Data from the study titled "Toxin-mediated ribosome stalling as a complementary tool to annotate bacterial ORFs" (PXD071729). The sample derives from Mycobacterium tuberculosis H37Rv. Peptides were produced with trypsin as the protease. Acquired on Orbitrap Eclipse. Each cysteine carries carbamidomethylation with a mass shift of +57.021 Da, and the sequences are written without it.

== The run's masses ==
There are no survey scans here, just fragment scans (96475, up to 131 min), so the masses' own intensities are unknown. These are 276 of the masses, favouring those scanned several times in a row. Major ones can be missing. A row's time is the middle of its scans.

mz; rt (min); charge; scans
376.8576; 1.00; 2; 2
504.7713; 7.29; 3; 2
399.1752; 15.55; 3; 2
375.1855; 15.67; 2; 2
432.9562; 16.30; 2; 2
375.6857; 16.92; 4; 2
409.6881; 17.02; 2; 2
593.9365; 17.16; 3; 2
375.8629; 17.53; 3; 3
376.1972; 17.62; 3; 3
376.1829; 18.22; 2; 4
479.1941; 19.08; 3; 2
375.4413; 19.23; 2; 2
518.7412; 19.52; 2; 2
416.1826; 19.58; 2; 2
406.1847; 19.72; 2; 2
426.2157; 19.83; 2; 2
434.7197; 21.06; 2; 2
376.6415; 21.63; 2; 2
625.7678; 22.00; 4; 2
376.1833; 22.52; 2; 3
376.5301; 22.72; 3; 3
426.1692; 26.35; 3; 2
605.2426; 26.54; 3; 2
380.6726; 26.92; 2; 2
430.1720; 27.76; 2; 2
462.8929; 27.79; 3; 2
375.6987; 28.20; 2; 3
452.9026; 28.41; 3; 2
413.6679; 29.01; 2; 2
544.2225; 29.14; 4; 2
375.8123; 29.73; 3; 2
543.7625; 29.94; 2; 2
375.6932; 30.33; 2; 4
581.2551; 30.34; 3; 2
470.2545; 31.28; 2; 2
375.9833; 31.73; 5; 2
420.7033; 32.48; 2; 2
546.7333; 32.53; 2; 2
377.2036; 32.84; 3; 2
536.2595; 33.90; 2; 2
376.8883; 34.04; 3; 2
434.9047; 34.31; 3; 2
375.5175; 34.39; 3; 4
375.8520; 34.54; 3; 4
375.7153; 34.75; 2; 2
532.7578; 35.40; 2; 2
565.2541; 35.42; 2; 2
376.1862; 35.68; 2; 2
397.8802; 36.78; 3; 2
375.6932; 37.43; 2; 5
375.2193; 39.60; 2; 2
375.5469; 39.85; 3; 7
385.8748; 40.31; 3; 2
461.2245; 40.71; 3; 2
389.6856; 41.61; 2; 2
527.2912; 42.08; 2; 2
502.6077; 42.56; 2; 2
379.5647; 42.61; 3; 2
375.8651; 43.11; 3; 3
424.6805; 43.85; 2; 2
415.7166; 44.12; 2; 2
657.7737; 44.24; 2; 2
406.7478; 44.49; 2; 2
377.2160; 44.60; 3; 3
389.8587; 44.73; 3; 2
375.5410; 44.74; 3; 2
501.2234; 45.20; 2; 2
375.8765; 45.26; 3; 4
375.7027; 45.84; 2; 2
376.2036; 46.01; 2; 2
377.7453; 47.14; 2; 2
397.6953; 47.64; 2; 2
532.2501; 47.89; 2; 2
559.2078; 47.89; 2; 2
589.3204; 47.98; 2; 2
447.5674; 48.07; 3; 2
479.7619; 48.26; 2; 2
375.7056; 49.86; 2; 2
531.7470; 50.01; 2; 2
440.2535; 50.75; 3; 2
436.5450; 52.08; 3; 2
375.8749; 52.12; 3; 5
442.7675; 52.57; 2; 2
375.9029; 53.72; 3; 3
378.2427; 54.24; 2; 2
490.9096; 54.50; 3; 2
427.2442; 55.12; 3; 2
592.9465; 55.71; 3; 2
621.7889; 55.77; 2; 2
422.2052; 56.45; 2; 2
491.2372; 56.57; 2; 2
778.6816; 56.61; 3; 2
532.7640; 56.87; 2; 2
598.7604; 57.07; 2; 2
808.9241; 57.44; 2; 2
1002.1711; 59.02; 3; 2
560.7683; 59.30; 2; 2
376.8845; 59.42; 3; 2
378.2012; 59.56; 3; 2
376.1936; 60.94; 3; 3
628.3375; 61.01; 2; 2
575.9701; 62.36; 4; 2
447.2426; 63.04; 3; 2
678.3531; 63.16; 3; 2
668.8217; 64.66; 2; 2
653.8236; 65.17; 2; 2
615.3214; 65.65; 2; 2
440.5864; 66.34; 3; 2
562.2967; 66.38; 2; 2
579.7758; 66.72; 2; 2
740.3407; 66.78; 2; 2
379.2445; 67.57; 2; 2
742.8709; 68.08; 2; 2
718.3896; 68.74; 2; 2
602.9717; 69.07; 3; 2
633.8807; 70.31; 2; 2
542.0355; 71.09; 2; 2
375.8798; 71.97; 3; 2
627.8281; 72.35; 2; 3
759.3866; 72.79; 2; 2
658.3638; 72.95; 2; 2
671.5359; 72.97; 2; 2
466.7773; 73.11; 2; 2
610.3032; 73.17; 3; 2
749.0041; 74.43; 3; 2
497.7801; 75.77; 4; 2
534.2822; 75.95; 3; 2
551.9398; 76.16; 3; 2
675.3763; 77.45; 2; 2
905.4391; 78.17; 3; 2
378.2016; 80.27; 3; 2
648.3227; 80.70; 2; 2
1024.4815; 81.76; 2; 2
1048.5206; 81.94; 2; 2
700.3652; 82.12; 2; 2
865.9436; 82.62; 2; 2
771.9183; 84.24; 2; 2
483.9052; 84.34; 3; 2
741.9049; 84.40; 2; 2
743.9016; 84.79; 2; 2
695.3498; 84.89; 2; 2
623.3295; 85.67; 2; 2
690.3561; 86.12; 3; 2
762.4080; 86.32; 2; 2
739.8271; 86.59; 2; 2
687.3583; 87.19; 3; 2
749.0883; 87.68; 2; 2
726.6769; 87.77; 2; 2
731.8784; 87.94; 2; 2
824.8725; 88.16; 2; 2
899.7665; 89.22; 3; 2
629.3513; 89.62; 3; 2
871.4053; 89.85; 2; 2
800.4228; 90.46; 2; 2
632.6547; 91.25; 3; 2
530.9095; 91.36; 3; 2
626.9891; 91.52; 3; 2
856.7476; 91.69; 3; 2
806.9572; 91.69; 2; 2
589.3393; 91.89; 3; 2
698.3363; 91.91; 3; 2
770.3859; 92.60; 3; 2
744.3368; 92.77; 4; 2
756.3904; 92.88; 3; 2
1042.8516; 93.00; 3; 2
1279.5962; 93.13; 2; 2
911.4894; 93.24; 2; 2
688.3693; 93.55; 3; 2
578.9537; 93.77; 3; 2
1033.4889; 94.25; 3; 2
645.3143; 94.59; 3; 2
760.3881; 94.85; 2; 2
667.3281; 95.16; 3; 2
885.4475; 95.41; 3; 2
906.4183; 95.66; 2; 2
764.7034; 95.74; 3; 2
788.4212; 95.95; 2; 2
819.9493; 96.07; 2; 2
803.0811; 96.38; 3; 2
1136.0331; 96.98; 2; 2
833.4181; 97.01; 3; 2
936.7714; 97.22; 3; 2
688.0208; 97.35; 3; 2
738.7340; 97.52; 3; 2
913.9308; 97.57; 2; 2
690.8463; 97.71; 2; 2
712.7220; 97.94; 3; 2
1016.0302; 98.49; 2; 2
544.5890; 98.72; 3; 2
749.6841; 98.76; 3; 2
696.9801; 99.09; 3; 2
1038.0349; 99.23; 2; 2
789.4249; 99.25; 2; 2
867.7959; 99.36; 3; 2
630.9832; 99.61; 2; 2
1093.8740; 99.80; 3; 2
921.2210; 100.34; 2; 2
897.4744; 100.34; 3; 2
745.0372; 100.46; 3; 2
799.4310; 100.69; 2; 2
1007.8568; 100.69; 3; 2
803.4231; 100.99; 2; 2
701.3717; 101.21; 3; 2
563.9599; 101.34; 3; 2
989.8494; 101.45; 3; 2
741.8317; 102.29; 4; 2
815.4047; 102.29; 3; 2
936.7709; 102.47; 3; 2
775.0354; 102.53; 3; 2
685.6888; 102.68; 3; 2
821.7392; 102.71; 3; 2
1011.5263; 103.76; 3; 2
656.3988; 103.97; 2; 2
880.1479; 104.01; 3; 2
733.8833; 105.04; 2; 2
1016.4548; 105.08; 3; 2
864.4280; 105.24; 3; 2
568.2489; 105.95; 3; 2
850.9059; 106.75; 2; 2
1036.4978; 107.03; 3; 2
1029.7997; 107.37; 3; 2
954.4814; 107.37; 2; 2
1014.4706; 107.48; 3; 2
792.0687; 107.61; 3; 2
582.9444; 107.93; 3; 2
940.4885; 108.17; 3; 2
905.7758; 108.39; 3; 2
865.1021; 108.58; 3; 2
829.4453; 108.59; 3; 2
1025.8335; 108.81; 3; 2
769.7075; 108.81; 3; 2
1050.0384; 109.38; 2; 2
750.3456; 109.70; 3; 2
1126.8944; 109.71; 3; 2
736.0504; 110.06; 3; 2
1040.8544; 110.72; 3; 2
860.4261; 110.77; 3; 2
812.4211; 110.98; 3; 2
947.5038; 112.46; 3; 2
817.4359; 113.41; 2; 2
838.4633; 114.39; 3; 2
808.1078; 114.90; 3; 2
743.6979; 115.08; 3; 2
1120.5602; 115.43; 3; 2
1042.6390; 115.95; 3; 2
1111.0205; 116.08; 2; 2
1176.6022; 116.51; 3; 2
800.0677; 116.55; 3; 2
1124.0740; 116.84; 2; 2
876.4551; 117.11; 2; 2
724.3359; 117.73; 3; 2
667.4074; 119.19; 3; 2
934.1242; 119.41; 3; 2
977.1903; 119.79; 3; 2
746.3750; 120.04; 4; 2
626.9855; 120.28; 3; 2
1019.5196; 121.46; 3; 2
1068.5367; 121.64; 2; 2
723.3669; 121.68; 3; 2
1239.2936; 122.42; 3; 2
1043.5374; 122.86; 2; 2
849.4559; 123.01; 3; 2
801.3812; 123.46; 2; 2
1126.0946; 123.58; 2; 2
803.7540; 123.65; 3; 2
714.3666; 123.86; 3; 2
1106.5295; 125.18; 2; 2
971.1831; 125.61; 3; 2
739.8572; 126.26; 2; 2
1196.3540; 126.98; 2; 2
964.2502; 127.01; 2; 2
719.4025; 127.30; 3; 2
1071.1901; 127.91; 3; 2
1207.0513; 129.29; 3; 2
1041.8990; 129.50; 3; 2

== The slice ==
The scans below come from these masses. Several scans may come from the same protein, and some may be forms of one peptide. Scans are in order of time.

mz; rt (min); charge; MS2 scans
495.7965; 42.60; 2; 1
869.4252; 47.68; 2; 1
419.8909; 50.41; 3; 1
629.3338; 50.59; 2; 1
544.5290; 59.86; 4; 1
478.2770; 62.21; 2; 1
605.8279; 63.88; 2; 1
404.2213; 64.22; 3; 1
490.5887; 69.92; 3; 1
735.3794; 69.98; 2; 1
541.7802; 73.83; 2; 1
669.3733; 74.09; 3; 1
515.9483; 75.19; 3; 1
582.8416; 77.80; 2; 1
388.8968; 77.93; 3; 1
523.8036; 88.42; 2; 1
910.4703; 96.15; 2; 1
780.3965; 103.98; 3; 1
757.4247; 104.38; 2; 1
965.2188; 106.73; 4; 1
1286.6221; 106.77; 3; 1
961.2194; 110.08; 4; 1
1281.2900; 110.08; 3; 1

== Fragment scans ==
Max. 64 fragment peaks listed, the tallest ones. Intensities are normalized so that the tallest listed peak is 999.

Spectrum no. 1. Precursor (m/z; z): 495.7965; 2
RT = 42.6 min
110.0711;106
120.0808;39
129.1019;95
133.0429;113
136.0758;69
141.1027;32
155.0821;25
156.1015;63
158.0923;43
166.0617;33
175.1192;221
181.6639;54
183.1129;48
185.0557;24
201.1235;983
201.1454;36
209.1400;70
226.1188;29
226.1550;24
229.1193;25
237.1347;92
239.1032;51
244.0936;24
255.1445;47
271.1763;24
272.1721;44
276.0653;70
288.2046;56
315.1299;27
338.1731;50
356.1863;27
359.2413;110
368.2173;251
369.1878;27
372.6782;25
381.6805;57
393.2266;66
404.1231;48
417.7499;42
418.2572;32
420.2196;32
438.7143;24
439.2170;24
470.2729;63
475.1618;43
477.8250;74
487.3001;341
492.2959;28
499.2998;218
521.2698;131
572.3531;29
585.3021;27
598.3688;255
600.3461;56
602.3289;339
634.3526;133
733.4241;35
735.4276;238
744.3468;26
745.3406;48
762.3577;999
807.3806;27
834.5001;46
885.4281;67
Candidates:
1. GVVHVINPR: 99%
Source protein: Conserved protein (Rv1598c, O06592)
Matched peaks: imm H at 110.0711, a2 at 129.1019, y1-NH3 at 158.0923, y1 at 175.1192, y2-NH3 at 255.1445, y2 at 272.1721, y6^2+ at 368.2173, y3-NH3 at 369.1878, b4 at 393.2266, y7^2+ at 417.7499, b5 at 492.2959, y4 at 499.2998, y5 at 598.3688, y6 at 735.4276, y7 at 834.5001
Likely interfering peptide: DICDQAIR [z=2] - b2 at 229.1193, y2 at 288.2046, y3 at 359.2413, y4 at 487.3001, y5 at 602.3289, y6 at 762.3577

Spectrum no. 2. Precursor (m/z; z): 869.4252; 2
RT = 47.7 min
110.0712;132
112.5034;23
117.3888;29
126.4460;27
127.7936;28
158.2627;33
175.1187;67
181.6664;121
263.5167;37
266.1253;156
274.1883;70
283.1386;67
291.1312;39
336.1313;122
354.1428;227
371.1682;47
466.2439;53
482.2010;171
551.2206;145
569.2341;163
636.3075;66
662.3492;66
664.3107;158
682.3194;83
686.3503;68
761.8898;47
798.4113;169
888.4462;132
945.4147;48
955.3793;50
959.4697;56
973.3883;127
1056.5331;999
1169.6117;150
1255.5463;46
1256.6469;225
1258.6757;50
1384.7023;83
Candidates:
1. SEHQSLPAPEASTEVR: 99%
Source protein: Myo-inositol-1-phosphate synthase (ino1, A0A0U0QZL1)
Matched peaks: imm H at 110.0712, y1 at 175.1187, HQ internal at 266.1253, y2 at 274.1883, b3-H2O at 336.1313, b3 at 354.1428, HQSL internal at 466.2439, b4 at 482.2010, b5-H2O at 551.2206, b5 at 569.2341, y6 at 662.3492, b6-H2O at 664.3107, b6 at 682.3194, y8 at 888.4462, y9 at 959.4697, y10 at 1056.5331, y11 at 1169.6117, y12 at 1256.6469, y13 at 1384.7023

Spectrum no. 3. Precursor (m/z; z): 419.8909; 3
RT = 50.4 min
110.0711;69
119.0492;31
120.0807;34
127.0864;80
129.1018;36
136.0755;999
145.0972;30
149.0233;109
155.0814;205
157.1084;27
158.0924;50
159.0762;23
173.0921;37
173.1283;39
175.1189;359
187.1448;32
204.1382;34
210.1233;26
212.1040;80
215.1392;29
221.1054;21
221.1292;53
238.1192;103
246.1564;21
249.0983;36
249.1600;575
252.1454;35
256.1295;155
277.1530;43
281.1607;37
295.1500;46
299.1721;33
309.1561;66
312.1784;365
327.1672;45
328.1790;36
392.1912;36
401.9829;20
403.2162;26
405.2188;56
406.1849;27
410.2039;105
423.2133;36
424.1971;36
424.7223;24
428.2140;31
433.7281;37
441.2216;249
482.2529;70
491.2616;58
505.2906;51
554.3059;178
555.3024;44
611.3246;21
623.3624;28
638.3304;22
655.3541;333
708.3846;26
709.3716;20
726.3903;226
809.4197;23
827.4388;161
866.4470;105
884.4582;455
Candidates:
1. YLPGTATIEHR: 99%
Source protein: Conserved protein (Rv1598c, O06592)
Matched peaks: imm H at 110.0711, PG-CO internal at 127.0864, imm Y at 136.0755, TA-CO internal at 145.0972, PG internal at 155.0814, y1-H2O at 157.1084, y1-NH3 at 158.0924, GT internal at 159.0762, TA internal at 173.0921, y1 at 175.1189, TI-CO internal at 187.1448, TI internal at 215.1392, PGT-H2O internal at 238.1192, a2 at 249.1600, PGT internal at 256.1295, b2 at 277.1530, y2-NH3 at 295.1500, y2 at 312.1784, PGTA internal at 327.1672, y5^2+ at 328.1790, y7-H2O^2+ at 405.2188, y3-H2O at 423.2133, y3-NH3 at 424.1971, PGTAT internal at 428.2140, y8-H2O^2+ at 433.7281, y3 at 441.2216, y9-H2O^2+ at 482.2529, y9^2+ at 491.2616, y4 at 554.3059, y5-NH3 at 638.3304, y5 at 655.3541, y6-H2O at 708.3846, y6 at 726.3903, y7 at 827.4388, y8-H2O at 866.4470, y8 at 884.4582

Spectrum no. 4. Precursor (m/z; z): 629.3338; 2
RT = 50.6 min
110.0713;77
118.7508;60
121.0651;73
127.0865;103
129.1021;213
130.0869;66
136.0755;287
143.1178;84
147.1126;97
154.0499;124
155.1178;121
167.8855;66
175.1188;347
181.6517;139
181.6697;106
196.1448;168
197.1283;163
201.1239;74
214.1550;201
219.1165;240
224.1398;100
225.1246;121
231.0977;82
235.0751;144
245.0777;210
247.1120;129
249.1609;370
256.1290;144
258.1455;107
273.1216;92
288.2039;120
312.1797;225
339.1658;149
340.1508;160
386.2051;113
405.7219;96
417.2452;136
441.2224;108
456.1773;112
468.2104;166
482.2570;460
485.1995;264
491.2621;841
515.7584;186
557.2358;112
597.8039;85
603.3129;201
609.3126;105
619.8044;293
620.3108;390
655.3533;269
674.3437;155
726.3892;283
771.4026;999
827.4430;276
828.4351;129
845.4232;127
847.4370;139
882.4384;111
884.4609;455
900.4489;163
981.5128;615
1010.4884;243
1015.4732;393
Same neutral mass as scan 3, at another charge and at about the same time. The peaks in common include that scan's y1, y2, y3, y5, y6, y7, y8 and y9^2+.
Candidates:
1. YLPGTATIEHR: 99%
Source protein: Conserved protein (Rv1598c, O06592)
Matched peaks: imm H at 110.0713, imm Y at 136.0755, y1 at 175.1188, a2 at 249.1609, PGT internal at 256.1290, y2 at 312.1797, y3 at 441.2224, y9-H2O^2+ at 482.2570, y9^2+ at 491.2621, b6 at 603.3129, y5 at 655.3533, y6 at 726.3892, y7 at 827.4430, y8 at 884.4609, y9 at 981.5128

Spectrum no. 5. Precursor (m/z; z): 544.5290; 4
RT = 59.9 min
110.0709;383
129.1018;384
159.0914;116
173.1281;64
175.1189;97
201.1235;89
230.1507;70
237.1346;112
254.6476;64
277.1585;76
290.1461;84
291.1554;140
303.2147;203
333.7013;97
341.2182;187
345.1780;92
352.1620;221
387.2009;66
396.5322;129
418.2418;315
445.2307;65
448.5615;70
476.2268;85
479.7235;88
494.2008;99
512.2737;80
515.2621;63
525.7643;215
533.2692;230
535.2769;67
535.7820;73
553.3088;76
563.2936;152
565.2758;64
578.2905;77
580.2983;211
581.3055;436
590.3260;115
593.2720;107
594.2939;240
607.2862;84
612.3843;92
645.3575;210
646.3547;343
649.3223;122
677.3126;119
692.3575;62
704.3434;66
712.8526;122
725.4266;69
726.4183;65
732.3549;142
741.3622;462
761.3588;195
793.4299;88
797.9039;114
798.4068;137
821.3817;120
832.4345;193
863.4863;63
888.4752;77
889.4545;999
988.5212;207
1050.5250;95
Candidates:
1. TKDVHIGPSDHVGWLDDRK: 99%
Source protein: Myo-inositol-1-phosphate synthase (ino1, A0A0U0QZL1)
Matched peaks: imm H at 110.0709, y1-H2O at 129.1018, imm W at 159.0914, b2 at 230.1507, VH internal at 237.1346, b5^2+ at 291.1554, y2 at 303.2147, b3 at 345.1780, DVH internal at 352.1620, b11^3+ at 396.5322, y3 at 418.2418, y7^2+ at 445.2307, b13^3+ at 448.5615, y4-H2O at 515.2621, b10^2+ at 525.7643, y4 at 533.2692, a5 at 553.3088, y9^2+ at 563.2936, b5 at 581.3055, PSDHVG internal at 593.2720, b11^2+ at 594.2939, y5 at 646.3547, y17^3+ at 649.3223, y12-NH3^2+ at 704.3434, y12^2+ at 712.8526, y13-H2O^2+ at 732.3549, y13^2+ at 741.3622, y14^2+ at 797.9039, y14^2+ isotope at 798.4068, y6 at 832.4345, y7 at 889.4545, y8 at 988.5212, b10 at 1050.5250

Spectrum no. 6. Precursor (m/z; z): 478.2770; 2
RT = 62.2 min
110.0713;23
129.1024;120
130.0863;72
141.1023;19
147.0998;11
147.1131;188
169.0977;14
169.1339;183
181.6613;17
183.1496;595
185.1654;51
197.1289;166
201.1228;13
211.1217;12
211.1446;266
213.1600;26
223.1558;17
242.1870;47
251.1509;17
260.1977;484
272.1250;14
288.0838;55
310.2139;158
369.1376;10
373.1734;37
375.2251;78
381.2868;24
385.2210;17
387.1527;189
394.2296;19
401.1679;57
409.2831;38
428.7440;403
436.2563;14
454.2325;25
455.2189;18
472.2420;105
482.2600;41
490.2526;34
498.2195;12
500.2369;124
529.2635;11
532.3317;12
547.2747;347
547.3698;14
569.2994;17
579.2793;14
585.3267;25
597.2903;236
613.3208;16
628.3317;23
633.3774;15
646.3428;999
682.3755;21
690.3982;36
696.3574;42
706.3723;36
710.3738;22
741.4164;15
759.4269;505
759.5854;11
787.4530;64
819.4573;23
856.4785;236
Candidates:
1. VPIVGDDIK: 99%
Source protein: Myo-inositol-1-phosphate synthase (ino1, A0A0U0QZL1)
Matched peaks: y1-H2O at 129.1024, y1-NH3 at 130.0863, y1 at 147.1131, a2 at 169.1339, PI-CO internal at 183.1496, IV-CO internal at 185.1654, b2 at 197.1289, PI internal at 211.1446, IV internal at 213.1600, y2-H2O at 242.1870, y2 at 260.1977, VGD internal at 272.1250, GDD internal at 288.0838, b3 at 310.2139, y3 at 375.2251, a4 at 381.2868, VGDD internal at 387.1527, GDDI internal at 401.1679, b4 at 409.2831, y8^2+ at 428.7440, y4-H2O at 472.2420, PIVGD internal at 482.2600, y4 at 490.2526, y5-H2O at 529.2635, y5 at 547.2747, PIVGDD internal at 597.2903, y6-H2O at 628.3317, y6 at 646.3428, b7 at 696.3574, y7-H2O at 741.4164, y7 at 759.4269, y8 at 856.4785

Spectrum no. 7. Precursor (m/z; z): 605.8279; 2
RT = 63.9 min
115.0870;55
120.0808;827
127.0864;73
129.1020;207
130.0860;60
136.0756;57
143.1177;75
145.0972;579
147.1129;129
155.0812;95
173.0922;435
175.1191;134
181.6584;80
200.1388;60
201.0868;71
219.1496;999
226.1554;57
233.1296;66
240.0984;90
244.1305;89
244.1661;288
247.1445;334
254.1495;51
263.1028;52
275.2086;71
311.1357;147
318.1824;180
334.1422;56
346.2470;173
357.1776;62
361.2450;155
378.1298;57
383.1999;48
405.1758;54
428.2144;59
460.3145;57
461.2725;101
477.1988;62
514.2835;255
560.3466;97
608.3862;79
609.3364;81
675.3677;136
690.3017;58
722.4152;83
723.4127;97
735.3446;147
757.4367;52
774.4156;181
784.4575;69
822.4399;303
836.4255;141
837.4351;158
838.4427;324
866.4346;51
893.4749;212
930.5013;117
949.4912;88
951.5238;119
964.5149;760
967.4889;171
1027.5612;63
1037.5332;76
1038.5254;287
Candidates:
1. FVAAFDVDAKK: 99%
Source protein: Myo-inositol-1-phosphate synthase (ino1, A0A0U0QZL1)
Matched peaks: imm F at 120.0808, y1-H2O at 129.1020, y1-NH3 at 130.0860, y1 at 147.1129, AK internal at 200.1388, a2 at 219.1496, b2 at 247.1445, FD internal at 263.1028, y2 at 275.2086, b3 at 318.1824, AFD internal at 334.1422, y3 at 346.2470, AAFD internal at 405.1758, y4 at 461.2725, FDVD internal at 477.1988, y5 at 560.3466, y6 at 675.3677, y7 at 822.4399, y8 at 893.4749, y9 at 964.5149

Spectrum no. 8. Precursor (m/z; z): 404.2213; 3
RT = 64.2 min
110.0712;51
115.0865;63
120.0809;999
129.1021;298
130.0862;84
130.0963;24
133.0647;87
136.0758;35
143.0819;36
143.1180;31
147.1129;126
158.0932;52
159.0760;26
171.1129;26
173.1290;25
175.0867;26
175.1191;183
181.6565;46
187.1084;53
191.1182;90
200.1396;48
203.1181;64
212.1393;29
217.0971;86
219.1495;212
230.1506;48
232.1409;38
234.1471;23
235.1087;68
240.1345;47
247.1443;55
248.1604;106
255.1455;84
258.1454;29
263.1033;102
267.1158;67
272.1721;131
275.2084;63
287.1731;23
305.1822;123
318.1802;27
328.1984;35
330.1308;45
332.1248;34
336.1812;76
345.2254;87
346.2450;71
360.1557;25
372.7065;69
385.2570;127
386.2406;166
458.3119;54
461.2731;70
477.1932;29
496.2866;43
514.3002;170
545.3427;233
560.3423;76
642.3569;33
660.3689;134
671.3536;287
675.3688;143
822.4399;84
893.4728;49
Same neutral mass as scan 7, in a different charge state and at about the same time. The peaks in common include that scan's y1, y2, y3, y4, y5, y6, y7 and y8.
Candidates:
1. FVAAFDVDAKK: 99%
Source protein: Myo-inositol-1-phosphate synthase (ino1, A0A0U0QZL1)
Matched peaks: imm F at 120.0809, y1-H2O at 129.1021, y1-NH3 at 130.0862, y1 at 147.1129, a2 at 219.1495, b2 at 247.1443, y2 at 275.2084, b3 at 318.1802, DVD internal at 330.1308, y3 at 346.2450, y4 at 461.2731, y5 at 560.3423, y6 at 675.3688, y7 at 822.4399, y8 at 893.4728

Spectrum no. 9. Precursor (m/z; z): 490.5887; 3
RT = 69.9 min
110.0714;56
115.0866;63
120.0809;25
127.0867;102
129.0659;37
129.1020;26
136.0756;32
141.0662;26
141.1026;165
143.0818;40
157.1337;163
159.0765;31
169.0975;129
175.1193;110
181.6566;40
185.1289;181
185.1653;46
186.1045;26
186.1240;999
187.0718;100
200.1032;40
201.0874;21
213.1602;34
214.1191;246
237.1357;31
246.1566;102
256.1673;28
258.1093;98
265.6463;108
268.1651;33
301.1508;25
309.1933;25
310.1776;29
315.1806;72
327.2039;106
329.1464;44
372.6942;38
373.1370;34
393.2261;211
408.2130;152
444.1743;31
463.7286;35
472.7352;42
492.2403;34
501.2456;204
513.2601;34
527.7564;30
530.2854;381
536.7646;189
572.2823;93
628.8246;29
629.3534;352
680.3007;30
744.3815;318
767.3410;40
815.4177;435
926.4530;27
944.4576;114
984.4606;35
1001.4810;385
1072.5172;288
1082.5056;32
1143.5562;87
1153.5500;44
Candidates:
1. NVLAAGEADVHFAR: 99%
Source protein: Conserved protein (Rv1598c, O06592)
Matched peaks: imm H at 110.0714, AA-CO internal at 115.0866, imm F at 120.0809, AG internal at 129.0659, AA internal at 143.0818, LA-CO internal at 157.1337, GE-CO internal at 159.0765, y1 at 175.1193, LA internal at 185.1289, VL-CO internal at 185.1653, a2 at 186.1240, GE internal at 187.0718, AAG internal at 200.1032, EA internal at 201.0874, VL internal at 213.1602, b2 at 214.1191, VH internal at 237.1357, y2 at 246.1566, LAA internal at 256.1673, AGE internal at 258.1093, y4^2+ at 265.6463, b3-H2O at 309.1933, b3-NH3 at 310.1776, y5^2+ at 315.1806, b3 at 327.2039, AAGE internal at 329.1464, y6^2+ at 372.6942, GEAD internal at 373.1370, y3 at 393.2261, y7^2+ at 408.2130, y8-H2O^2+ at 463.7286, y8^2+ at 472.7352, y9-H2O^2+ at 492.2403, y9^2+ at 501.2456, y4-NH3 at 513.2601, y10-H2O^2+ at 527.7564, y4 at 530.2854, y10^2+ at 536.7646, y11^2+ at 572.2823, y12^2+ at 628.8246, y5 at 629.3534, y6 at 744.3815, y7 at 815.4177, y8-H2O at 926.4530, y8 at 944.4576, y9-NH3 at 984.4606, y9 at 1001.4810, y10 at 1072.5172, y11 at 1143.5562

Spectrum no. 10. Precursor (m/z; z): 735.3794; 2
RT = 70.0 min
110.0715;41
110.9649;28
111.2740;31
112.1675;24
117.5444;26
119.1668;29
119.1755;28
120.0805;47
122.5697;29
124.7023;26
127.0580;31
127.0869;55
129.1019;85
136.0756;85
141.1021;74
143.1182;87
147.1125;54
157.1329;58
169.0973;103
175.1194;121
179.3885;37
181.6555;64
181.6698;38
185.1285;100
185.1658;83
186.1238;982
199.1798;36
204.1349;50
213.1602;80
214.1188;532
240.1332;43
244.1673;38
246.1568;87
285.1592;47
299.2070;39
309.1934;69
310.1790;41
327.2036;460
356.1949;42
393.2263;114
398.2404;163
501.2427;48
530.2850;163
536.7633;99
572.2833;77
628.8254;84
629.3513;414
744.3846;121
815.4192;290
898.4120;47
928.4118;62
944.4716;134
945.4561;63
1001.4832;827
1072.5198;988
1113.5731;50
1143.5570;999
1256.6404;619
The same neutral mass as scan 9, at another charge and at about the same time. The peaks in common include that scan's y7, y9, y9^2+, y10, y10^2+, y11, y11^2+ and y12^2+.
Candidates:
1. NVLAAGEADVHFAR: 99%
Source protein: Conserved protein (Rv1598c, O06592)
Matched peaks: imm H at 110.0715, imm F at 120.0805, LA-CO internal at 157.1329, y1 at 175.1194, LA internal at 185.1285, VL-CO internal at 185.1658, a2 at 186.1238, VL internal at 213.1602, b2 at 214.1188, y2 at 246.1568, a3 at 299.2070, b3-H2O at 309.1934, b3-NH3 at 310.1790, b3 at 327.2036, y3 at 393.2263, b4 at 398.2404, y9^2+ at 501.2427, y4 at 530.2850, y10^2+ at 536.7633, y11^2+ at 572.2833, y12^2+ at 628.8254, y5 at 629.3513, y6 at 744.3846, y7 at 815.4192, y9 at 1001.4832, y10 at 1072.5198, y11 at 1143.5570, y12 at 1256.6404

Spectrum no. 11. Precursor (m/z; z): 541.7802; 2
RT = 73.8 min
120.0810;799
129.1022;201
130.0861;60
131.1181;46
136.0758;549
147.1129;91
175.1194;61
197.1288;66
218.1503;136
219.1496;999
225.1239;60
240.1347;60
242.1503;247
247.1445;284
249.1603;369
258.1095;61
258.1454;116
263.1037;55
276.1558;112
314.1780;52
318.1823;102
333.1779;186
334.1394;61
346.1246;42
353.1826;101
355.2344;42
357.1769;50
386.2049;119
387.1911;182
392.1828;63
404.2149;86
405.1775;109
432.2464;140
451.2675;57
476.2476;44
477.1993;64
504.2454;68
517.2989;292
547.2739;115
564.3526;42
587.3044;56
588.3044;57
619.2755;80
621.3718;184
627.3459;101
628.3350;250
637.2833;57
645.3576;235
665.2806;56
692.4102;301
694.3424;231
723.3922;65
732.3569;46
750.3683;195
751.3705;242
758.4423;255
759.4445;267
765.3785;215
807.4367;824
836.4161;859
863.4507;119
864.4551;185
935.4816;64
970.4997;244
Against scan 7, the neutral mass is about 128.10 Da lighter. The peaks in common include scan 7's b2, b3 and y1. Shifted by that mass: scan 7's y3 to 218.1503 (y2 here), y4 to 333.1779 (y3 here), y5 to 432.2464 (y4 here), y6 to 547.2739 (y5 here), y7 to 694.3424 (y6 here).
Candidates:
1. FVAAFDVDAK: 99%
Source protein: Myo-inositol-1-phosphate synthase (ino1, A0A0U0QZL1)
Matched peaks: imm F at 120.0810, y1-H2O at 129.1022, y1-NH3 at 130.0861, y1 at 147.1129, y2 at 218.1503, a2 at 219.1496, VAA internal at 242.1503, b2 at 247.1445, b3 at 318.1823, y3 at 333.1779, AFD internal at 334.1394, AAFD internal at 405.1775, y4 at 432.2464, FDVD internal at 477.1993, y5 at 547.2739, y6 at 694.3424, y7 at 765.3785, y8 at 836.4161, y9 at 935.4816
Likely interfering peptide: IKESEYLLQLQEK [z=3] - y2 at 276.1558, y3 at 404.2149, y4 at 517.2989, b5 at 587.3044, y5 at 645.3576, b6 at 750.3683, y6 at 758.4423, b7 at 863.4507

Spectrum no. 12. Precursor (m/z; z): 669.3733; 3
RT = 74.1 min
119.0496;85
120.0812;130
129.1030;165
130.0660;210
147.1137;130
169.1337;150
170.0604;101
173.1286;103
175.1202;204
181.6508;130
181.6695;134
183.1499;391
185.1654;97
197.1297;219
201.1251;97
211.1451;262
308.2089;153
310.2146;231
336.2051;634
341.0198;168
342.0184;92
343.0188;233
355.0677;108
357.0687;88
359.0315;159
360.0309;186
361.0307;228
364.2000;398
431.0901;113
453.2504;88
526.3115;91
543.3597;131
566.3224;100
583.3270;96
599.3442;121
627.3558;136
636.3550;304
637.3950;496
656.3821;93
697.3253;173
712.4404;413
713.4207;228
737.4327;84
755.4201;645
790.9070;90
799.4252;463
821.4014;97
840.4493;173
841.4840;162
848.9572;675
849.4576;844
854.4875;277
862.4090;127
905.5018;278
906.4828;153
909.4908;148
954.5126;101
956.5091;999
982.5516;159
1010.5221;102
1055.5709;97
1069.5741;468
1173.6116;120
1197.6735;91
Against scan 6, this peptide measures about 1050.56 Da heavier. The peaks in common include scan 6's b2 and b3. Shifted by that mass: scan 6's y1 to 1197.6735 (y11 here).
Candidates:
1. VPIVGDDIKSQVGATITHR: 99%
Source protein: Myo-inositol-1-phosphate synthase (ino1, A0A0U0QZL1)
Matched peaks: a2 at 169.1337, y1 at 175.1202, b2 at 197.1297, b3 at 310.2146, TITH internal at 453.2504, y4 at 526.3115, y11^2+ at 599.3442, y5 at 627.3558, y18^3+ at 636.3550, y7 at 755.4201, y15-NH3^2+ at 790.9070, y15^2+ at 799.4252, y16-NH3^2+ at 840.4493, y16^2+ at 848.9572, y16^2+ isotope at 849.4576, y8 at 854.4875, y17^2+ at 905.5018, y9 at 982.5516, y10 at 1069.5741, y11 at 1197.6735

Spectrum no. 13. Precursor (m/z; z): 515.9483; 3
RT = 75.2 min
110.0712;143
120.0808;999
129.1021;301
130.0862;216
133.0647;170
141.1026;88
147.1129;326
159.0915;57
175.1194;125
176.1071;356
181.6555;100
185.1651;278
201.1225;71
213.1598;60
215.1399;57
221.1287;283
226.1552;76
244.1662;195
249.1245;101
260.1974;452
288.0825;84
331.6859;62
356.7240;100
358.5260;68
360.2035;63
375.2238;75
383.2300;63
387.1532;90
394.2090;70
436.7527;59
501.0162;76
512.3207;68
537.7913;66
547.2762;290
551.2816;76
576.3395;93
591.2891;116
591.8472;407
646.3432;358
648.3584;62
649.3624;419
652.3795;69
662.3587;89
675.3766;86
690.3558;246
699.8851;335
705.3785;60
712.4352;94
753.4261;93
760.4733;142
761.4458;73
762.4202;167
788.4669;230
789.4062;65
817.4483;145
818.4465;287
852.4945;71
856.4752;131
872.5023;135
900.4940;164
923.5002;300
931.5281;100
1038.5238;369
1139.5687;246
Compared with scan 6, the neutral mass is about 590.28 Da heavier. Recurring here: scan 6's y1, y2, y3, y5, y6 and y8. Moved by the same mass: scan 6's b3 to 900.4940 (b8 here).
Candidates:
1. FTDARVPIVGDDIK: 99%
Source protein: Myo-inositol-1-phosphate synthase (ino1, A0A0U0QZL1)
Matched peaks: imm F at 120.0808, y1-H2O at 129.1021, y1-NH3 at 130.0862, y1 at 147.1129, IV-CO internal at 185.1651, IV internal at 213.1598, a2 at 221.1287, b2 at 249.1245, y2 at 260.1974, GDD internal at 288.0825, y3 at 375.2238, VGDD internal at 387.1532, b7^2+ at 394.2090, y5 at 547.2762, b5 at 591.2891, y11^2+ at 591.8472, y6 at 646.3432, y12^2+ at 649.3624, a6 at 662.3587, b6 at 690.3558, y13^2+ at 699.8851, y8 at 856.4752, a8 at 872.5023, b8 at 900.4940

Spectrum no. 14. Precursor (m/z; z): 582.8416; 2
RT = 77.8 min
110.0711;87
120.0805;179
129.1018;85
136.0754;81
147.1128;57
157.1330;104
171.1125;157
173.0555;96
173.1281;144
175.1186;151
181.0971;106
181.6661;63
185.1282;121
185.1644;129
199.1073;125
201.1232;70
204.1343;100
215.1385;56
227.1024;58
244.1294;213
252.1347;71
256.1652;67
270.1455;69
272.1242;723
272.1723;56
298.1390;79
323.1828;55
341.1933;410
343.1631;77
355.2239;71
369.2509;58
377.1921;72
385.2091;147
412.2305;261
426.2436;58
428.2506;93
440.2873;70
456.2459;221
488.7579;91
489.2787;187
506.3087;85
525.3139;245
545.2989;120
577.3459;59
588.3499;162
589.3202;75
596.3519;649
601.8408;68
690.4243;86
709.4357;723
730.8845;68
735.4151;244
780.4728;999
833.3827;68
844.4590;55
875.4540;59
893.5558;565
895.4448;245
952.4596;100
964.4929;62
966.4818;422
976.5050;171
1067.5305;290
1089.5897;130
Candidates:
1. DGVLAIALAHGK: 99%
Source protein: Conserved protein (Rv1598c, O06592)
Matched peaks: imm H at 110.0711, y1-H2O at 129.1018, y1 at 147.1128, LA-CO internal at 157.1330, b2 at 173.0555, LA internal at 185.1282, y2 at 204.1343, a3 at 244.1294, AIA internal at 256.1652, b3 at 272.1242, y3-H2O at 323.1828, y3 at 341.1933, y7^2+ at 355.2239, LAIA internal at 369.2509, b4 at 385.2091, y4 at 412.2305, a5 at 428.2506, b5 at 456.2459, y5 at 525.3139, y6 at 596.3519, y7 at 709.4357, y8 at 780.4728, y9 at 893.5558

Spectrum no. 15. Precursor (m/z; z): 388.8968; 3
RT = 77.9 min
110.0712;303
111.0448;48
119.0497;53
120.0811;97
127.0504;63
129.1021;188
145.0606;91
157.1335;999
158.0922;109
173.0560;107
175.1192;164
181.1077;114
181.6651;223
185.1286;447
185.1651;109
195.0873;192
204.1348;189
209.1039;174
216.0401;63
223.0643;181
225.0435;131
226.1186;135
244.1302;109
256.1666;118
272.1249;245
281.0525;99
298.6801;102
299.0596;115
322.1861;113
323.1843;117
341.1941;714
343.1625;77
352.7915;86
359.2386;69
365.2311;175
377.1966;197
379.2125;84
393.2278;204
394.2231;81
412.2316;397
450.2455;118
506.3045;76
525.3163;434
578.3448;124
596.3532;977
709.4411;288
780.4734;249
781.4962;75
The same neutral mass as scan 14, in a different charge state and at about the same time. The peaks in common include scan 14's b3, y2, y3, y4, y5, y6, y7 and y8.
Candidates:
1. DGVLAIALAHGK: 99%
Source protein: Conserved protein (Rv1598c, O06592)
Matched peaks: imm H at 110.0712, y1-H2O at 129.1021, a2 at 145.0606, LA-CO internal at 157.1335, b2 at 173.0560, AH-CO internal at 181.1077, LA internal at 185.1286, HG internal at 195.0873, y2 at 204.1348, AH internal at 209.1039, a3 at 244.1302, AIA internal at 256.1666, b3 at 272.1249, y6^2+ at 298.6801, LAH internal at 322.1861, y3-H2O at 323.1843, y3 at 341.1941, LAHG internal at 379.2125, ALAH internal at 393.2278, y4-H2O at 394.2231, y4 at 412.2316, y5 at 525.3163, y6 at 596.3532, y7 at 709.4411, y8 at 780.4734

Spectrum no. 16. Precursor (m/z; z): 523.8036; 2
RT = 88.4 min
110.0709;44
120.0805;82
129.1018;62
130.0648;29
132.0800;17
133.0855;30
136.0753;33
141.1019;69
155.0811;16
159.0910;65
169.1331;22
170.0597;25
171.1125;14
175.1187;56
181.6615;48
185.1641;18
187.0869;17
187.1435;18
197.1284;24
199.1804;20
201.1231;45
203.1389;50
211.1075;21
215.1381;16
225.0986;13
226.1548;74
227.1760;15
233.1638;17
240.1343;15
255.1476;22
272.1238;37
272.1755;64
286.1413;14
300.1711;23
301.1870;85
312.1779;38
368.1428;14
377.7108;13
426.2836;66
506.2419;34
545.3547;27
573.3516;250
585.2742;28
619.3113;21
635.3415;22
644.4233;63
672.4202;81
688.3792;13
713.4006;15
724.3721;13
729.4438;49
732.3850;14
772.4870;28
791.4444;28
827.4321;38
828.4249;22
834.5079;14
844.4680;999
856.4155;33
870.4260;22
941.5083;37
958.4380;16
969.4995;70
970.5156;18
Candidates:
1. RIGVFVGDIA: 99%
Source protein: Conserved protein (Rv1598c, O06592)
Matched peaks: imm F at 120.0805, IG internal at 171.1125, y2 at 203.1389, VGD internal at 272.1238, GDI internal at 286.1413, b4 at 426.2836, a5 at 545.3547, b5 at 573.3516, a6 at 644.4233, b6 at 672.4202, b7 at 729.4438, b8 at 844.4680

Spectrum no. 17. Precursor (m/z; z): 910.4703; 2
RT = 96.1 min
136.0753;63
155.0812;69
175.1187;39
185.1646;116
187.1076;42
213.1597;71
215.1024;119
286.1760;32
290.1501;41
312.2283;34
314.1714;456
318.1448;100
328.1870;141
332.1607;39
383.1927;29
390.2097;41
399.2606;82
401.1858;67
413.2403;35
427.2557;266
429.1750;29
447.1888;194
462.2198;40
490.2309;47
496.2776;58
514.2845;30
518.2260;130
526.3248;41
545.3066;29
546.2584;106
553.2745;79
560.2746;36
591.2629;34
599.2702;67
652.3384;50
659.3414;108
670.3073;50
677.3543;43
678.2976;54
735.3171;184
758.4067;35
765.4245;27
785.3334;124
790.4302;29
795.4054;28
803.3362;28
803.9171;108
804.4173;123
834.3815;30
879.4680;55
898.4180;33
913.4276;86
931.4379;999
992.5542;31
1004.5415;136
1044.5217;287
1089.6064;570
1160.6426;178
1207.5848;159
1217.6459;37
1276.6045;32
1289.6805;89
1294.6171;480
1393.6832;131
Candidates:
1. VDVLVSYLPVGSEEADK: 99%
Source protein: Myo-inositol-1-phosphate synthase (ino1, A0A0U0QZL1)
Matched peaks: imm Y at 136.0753, VL-CO internal at 185.1646, a2 at 187.1076, VL internal at 213.1597, b2 at 215.1024, a3 at 286.1760, VLV internal at 312.2283, b3 at 314.1714, DVL internal at 328.1870, a4 at 399.2606, b4 at 427.2557, y4 at 462.2198, b5 at 526.3248, y5 at 591.2629, PVGSEE internal at 599.2702, y6 at 678.2976, y7 at 735.3171, b7-H2O at 758.4067, y8 at 834.3815, y9-H2O at 913.4276, y9 at 931.4379, y10 at 1044.5217, y11 at 1207.5848, y12-H2O at 1276.6045, y12 at 1294.6171, y13 at 1393.6832

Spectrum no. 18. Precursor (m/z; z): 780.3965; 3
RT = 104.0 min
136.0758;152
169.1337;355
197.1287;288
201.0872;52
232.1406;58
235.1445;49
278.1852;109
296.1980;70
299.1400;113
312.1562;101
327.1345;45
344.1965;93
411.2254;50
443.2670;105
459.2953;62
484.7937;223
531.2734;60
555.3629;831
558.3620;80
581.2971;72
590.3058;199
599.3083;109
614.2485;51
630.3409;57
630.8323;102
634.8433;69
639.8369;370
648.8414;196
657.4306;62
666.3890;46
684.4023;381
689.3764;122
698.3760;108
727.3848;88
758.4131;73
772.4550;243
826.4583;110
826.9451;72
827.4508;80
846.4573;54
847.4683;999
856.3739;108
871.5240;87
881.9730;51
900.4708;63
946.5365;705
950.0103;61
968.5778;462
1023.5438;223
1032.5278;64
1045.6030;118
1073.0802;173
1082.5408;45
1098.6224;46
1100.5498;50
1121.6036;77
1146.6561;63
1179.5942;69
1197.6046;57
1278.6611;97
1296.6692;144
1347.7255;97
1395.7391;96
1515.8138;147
Candidates:
1. YYADTIELSDAEPVDVVQALK: 90%
Source protein: Myo-inositol-1-phosphate synthase (ino1, A0A0U0QZL1)
Matched peaks: imm Y at 136.0758, a2 at 299.1400, b2 at 327.1345, y4 at 459.2953, y9^2+ at 484.7937, y5 at 558.3620, b5 at 614.2485, y6 at 657.4306, y7 at 772.4550, b7 at 856.3739, y8 at 871.5240, y9 at 968.5778
Likely interfering peptide: VPVFVFHPAGGSTVVYEPLLGR [z=3] - b2 at 197.1287, y2 at 232.1406, b3 at 296.1980, b4 at 443.2670, y5 at 555.3629, y6 at 684.4023, b7 at 826.4583, y7 at 847.4683, y8 at 946.5365, y9 at 1045.6030, y10 at 1146.6561, b13 at 1296.6692, y13 at 1347.7255, b14 at 1395.7391, y15 at 1515.8138

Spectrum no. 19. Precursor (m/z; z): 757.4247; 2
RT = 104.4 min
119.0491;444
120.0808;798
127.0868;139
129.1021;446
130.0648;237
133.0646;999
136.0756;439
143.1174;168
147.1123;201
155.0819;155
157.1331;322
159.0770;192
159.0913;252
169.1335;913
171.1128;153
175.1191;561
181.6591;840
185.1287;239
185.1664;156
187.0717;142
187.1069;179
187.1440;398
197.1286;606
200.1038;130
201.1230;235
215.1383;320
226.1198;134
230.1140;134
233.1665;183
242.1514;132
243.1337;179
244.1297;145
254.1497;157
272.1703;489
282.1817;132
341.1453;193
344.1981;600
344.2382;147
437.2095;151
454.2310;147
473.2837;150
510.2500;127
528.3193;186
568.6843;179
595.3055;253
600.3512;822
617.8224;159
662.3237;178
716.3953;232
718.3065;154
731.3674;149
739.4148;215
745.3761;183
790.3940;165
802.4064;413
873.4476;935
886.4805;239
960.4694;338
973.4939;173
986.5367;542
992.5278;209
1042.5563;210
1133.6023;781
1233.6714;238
Candidates:
1. ALPVFIASDPVWAK: 99%
Source protein: Myo-inositol-1-phosphate synthase (ino1, A0A0U0QZL1)
Matched peaks: imm F at 120.0808, y1-H2O at 129.1021, y1 at 147.1123, a2 at 157.1331, imm W at 159.0913, b2 at 185.1287, y2-NH3 at 201.1230, b3 at 282.1817, PVF internal at 344.1981, b5 at 528.3193, y5 at 600.3512, y7 at 802.4064, y8 at 873.4476, y9 at 986.5367, y10 at 1133.6023

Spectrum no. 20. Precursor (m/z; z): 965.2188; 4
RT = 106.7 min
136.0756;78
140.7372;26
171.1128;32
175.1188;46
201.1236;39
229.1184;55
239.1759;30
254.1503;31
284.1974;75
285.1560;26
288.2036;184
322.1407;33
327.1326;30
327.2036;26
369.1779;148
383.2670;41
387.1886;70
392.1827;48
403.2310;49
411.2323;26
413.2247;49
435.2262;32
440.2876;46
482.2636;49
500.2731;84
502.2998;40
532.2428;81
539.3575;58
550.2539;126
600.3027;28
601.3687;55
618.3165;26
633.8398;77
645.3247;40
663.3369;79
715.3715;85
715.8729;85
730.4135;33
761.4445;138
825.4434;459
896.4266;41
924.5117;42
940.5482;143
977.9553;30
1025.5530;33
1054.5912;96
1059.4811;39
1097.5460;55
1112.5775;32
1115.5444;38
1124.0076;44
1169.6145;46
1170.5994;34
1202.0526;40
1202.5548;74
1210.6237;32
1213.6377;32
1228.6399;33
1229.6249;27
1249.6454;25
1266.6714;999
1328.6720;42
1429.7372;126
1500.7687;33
Candidates:
1. VAIVGVGNCASSLVQGVEYYYNADDTSTVPGLM[Oxidation]HVR: 99%
Source protein: Myo-inositol-1-phosphate synthase (ino1, A0A0U0QZL1)
Matched peaks: imm Y at 136.0756, b2 at 171.1128, y1 at 175.1188, VPG internal at 254.1503, b3 at 284.1974, VQG internal at 285.1560, b4 at 383.2670, VEY internal at 392.1827, y7^2+ at 413.2247, b5 at 440.2876, b6 at 539.3575, y7-CH4SO at 761.4445, y7 at 825.4434, y16^2+ at 896.4266, y8 at 924.5117, y17^2+ at 977.9553, y9 at 1025.5530, y18^2+ at 1059.4811, b12-H2O at 1097.5460, y10 at 1112.5775, b12 at 1115.5444, y19^2+ at 1124.0076, y21^2+ at 1202.0526, y21^2+ isotope at 1202.5548, b13-H2O at 1210.6237, y11 at 1213.6377, b13 at 1228.6399, y12 at 1328.6720
Likely interfering peptide: LDLSAYPDNPLEVVDIR [z=2] - b2 at 229.1184, y2 at 288.2036, y3 at 403.2310, b5 at 500.2731, y4 at 502.2998, y5 at 601.3687, b6 at 663.3369, y6 at 730.4135, y8 at 940.5482, y9 at 1054.5912, y10 at 1169.6145, y11 at 1266.6714, y12 at 1429.7372, y13 at 1500.7687

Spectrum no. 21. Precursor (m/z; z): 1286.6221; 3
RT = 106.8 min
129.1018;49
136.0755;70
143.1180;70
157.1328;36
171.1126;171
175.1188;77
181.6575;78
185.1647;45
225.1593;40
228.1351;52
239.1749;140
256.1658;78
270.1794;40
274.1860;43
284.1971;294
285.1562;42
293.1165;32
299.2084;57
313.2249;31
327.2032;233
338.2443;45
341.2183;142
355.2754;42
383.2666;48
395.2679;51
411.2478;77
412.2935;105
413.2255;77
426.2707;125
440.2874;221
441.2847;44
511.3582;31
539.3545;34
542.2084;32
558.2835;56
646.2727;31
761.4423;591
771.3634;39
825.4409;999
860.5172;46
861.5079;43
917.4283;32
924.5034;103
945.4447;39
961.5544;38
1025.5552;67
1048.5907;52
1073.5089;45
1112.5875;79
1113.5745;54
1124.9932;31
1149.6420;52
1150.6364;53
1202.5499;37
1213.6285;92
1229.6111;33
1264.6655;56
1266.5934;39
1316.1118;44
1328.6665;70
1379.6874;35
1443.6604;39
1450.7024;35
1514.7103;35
Same neutral mass as scan 20, in a different charge state and at about the same time. Shared peaks include that scan's y1, y7, y7^2+, y8, y9, y10, y11 and y12.
Candidates:
1. VAIVGVGNCASSLVQGVEYYYNADDTSTVPGLM[Oxidation]HVR: 90%
Source protein: Myo-inositol-1-phosphate synthase (ino1, A0A0U0QZL1)
Matched peaks: imm Y at 136.0755, a2 at 143.1180, b2 at 171.1126, y1 at 175.1188, VQ internal at 228.1351, VGV internal at 256.1658, IVG internal at 270.1794, y2 at 274.1860, b3 at 284.1971, VQG internal at 285.1562, LVQ internal at 341.2183, b4 at 383.2666, y3 at 411.2478, a5 at 412.2935, y7^2+ at 413.2255, b5 at 440.2874, a6 at 511.3582, b6 at 539.3545, y4 at 558.2835, y7-CH4SO at 761.4423, y7 at 825.4409, y8 at 924.5034, y9-CH4SO at 961.5544, y9 at 1025.5552, y10-CH4SO at 1048.5907, y10 at 1112.5875, y11-CH4SO at 1149.6420, y11-CH4SO isotope at 1150.6364, y11 at 1213.6285, y12-CH4SO at 1264.6655, y12 at 1328.6665, y13-CH4SO at 1379.6874, y26-NH3^2+ at 1450.7024, y14 at 1514.7103

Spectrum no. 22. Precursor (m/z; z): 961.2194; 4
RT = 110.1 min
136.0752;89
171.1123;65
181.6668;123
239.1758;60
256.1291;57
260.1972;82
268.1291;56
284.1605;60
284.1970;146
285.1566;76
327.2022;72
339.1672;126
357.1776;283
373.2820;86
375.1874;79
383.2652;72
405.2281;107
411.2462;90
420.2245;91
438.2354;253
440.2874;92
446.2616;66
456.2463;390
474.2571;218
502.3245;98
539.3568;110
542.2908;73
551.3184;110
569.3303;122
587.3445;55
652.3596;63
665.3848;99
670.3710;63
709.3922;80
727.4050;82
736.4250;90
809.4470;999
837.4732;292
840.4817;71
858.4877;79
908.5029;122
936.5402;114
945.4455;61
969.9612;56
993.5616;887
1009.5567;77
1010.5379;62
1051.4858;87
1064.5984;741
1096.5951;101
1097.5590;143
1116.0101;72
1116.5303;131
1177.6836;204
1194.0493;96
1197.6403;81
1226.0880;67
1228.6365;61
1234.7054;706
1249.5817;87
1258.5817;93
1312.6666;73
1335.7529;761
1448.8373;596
Against scan 21, this peptide measures about 16.00 Da lighter. The peaks in common include that scan's b2, b3, b4, b5, b6 and y3. Shifted by that mass, divided by the ion's charge: that scan's y4 to 542.2908, y7 to 809.4470, y7^2+ to 405.2281, y9 to 1009.5567, y10 to 1096.5951.
Candidates:
1. VAIVGVGNCASSLVQGVEYYYNADDTSTVPGLMHVR: 99%
Source protein: Myo-inositol-1-phosphate synthase (ino1, A0A0U0QZL1)
Matched peaks: imm Y at 136.0752, b2 at 171.1123, b3 at 284.1970, VQG internal at 285.1566, b4 at 383.2652, y7^2+ at 405.2281, y3 at 411.2462, b5 at 440.2874, b6 at 539.3568, y4 at 542.2908, y7 at 809.4470, y17^2+ at 969.9612, y9 at 1009.5567, y18^2+ at 1051.4858, y10 at 1096.5951, y19^2+ at 1116.0101, y21^2+ at 1194.0493, y11 at 1197.6403, b13 at 1228.6365, y22-NH3^2+ at 1249.5817, y12 at 1312.6666
Likely interfering peptide: ATTTVITGLAGVTAYEILK [z=2] - y2 at 260.1972, y3 at 373.2820, b4 at 375.1874, b5 at 474.2571, y4 at 502.3245, b6 at 587.3445, y5 at 665.3848, y6 at 736.4250, y7 at 837.4732, b9 at 858.4877, y8 at 936.5402, y9 at 993.5616, y10 at 1064.5984, y11 at 1177.6836, y12 at 1234.7054, y13 at 1335.7529, y14 at 1448.8373

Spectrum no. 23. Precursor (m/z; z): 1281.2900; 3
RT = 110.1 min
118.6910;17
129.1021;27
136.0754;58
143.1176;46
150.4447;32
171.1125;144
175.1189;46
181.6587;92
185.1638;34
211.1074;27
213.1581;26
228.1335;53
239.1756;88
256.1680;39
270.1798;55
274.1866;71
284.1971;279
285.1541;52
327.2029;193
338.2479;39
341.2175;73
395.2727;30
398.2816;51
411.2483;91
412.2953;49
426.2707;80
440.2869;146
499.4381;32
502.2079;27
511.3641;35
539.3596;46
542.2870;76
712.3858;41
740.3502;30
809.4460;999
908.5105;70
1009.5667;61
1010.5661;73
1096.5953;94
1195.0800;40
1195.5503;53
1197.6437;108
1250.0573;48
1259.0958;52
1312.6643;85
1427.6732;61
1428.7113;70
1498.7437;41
The same neutral mass as scan 22, in a different charge state and at about the same time. The peaks in common include scan 22's b6, y3, y4, y7, y9, y10, y11 and y12.
Candidates:
1. VAIVGVGNCASSLVQGVEYYYNADDTSTVPGLMHVR: 90%
Source protein: Myo-inositol-1-phosphate synthase (ino1, A0A0U0QZL1)
Matched peaks: imm Y at 136.0754, a2 at 143.1176, b2 at 171.1125, y1 at 175.1189, IV-CO internal at 185.1638, IV internal at 213.1581, VQ internal at 228.1335, VGV internal at 256.1680, IVG internal at 270.1798, y2 at 274.1866, b3 at 284.1971, VQG internal at 285.1541, LVQ internal at 341.2175, y3 at 411.2483, a5 at 412.2953, b5 at 440.2869, a6 at 511.3641, b6 at 539.3596, y4 at 542.2870, y6 at 712.3858, y7 at 809.4460, y8 at 908.5105, y9 at 1009.5667, y9 isotope at 1010.5661, y10 at 1096.5953, y11 at 1197.6437, y12 at 1312.6643, y13 at 1427.6732, y14 at 1498.7437

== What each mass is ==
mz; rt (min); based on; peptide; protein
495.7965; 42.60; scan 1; GVVHVINPR; Conserved protein (O06592)
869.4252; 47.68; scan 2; SEHQSLPAPEASTEVR; ino1
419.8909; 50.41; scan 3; YLPGTATIEHR; Conserved protein (O06592)
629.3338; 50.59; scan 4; YLPGTATIEHR; Conserved protein (O06592)
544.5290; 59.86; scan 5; TKDVHIGPSDHVGWLDDRK; ino1
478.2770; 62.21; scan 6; VPIVGDDIK; ino1
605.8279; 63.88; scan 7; FVAAFDVDAKK; ino1
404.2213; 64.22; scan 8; FVAAFDVDAKK; ino1
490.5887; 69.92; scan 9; NVLAAGEADVHFAR; Conserved protein (O06592)
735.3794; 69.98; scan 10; NVLAAGEADVHFAR; Conserved protein (O06592)
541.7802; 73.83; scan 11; FVAAFDVDAK; ino1
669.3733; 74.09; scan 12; VPIVGDDIKSQVGATITHR; ino1
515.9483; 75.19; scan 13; FTDARVPIVGDDIK; ino1
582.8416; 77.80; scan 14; DGVLAIALAHGK; Conserved protein (O06592)
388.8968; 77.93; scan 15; DGVLAIALAHGK; Conserved protein (O06592)
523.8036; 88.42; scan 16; RIGVFVGDIA; Conserved protein (O06592)
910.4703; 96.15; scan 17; VDVLVSYLPVGSEEADK; ino1
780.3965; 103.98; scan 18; YYADTIELSDAEPVDVVQALK; ino1
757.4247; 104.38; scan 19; ALPVFIASDPVWAK; ino1
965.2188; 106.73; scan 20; VAIVGVGNCASSLVQGVEYYYNADDTSTVPGLM[Oxidation]HVR; ino1
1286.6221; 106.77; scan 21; VAIVGVGNCASSLVQGVEYYYNADDTSTVPGLM[Oxidation]HVR; ino1
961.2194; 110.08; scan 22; VAIVGVGNCASSLVQGVEYYYNADDTSTVPGLMHVR; ino1
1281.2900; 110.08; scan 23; VAIVGVGNCASSLVQGVEYYYNADDTSTVPGLMHVR; ino1

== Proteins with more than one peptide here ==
- Scans 1, 3, 4, 9, 10, 14, 15 and 16: 5 peptides of Conserved protein (Rv1598c, O06592). These scans cover residues 39-49, 67-78, 84-106 and 127-136 of its 136 residues.
- Scans 2, 5, 6, 7, 8, 11, 12, 13, 17, 18, 19, 20, 21, 22 and 23: 11 peptides of Myo-inositol-1-phosphate synthase (ino1, A0A0U0QZL1). These scans cover residues 2-53, 64-74, 115-135, 139-155, 171-184, 186-209 and 266-284 of its 692 residues.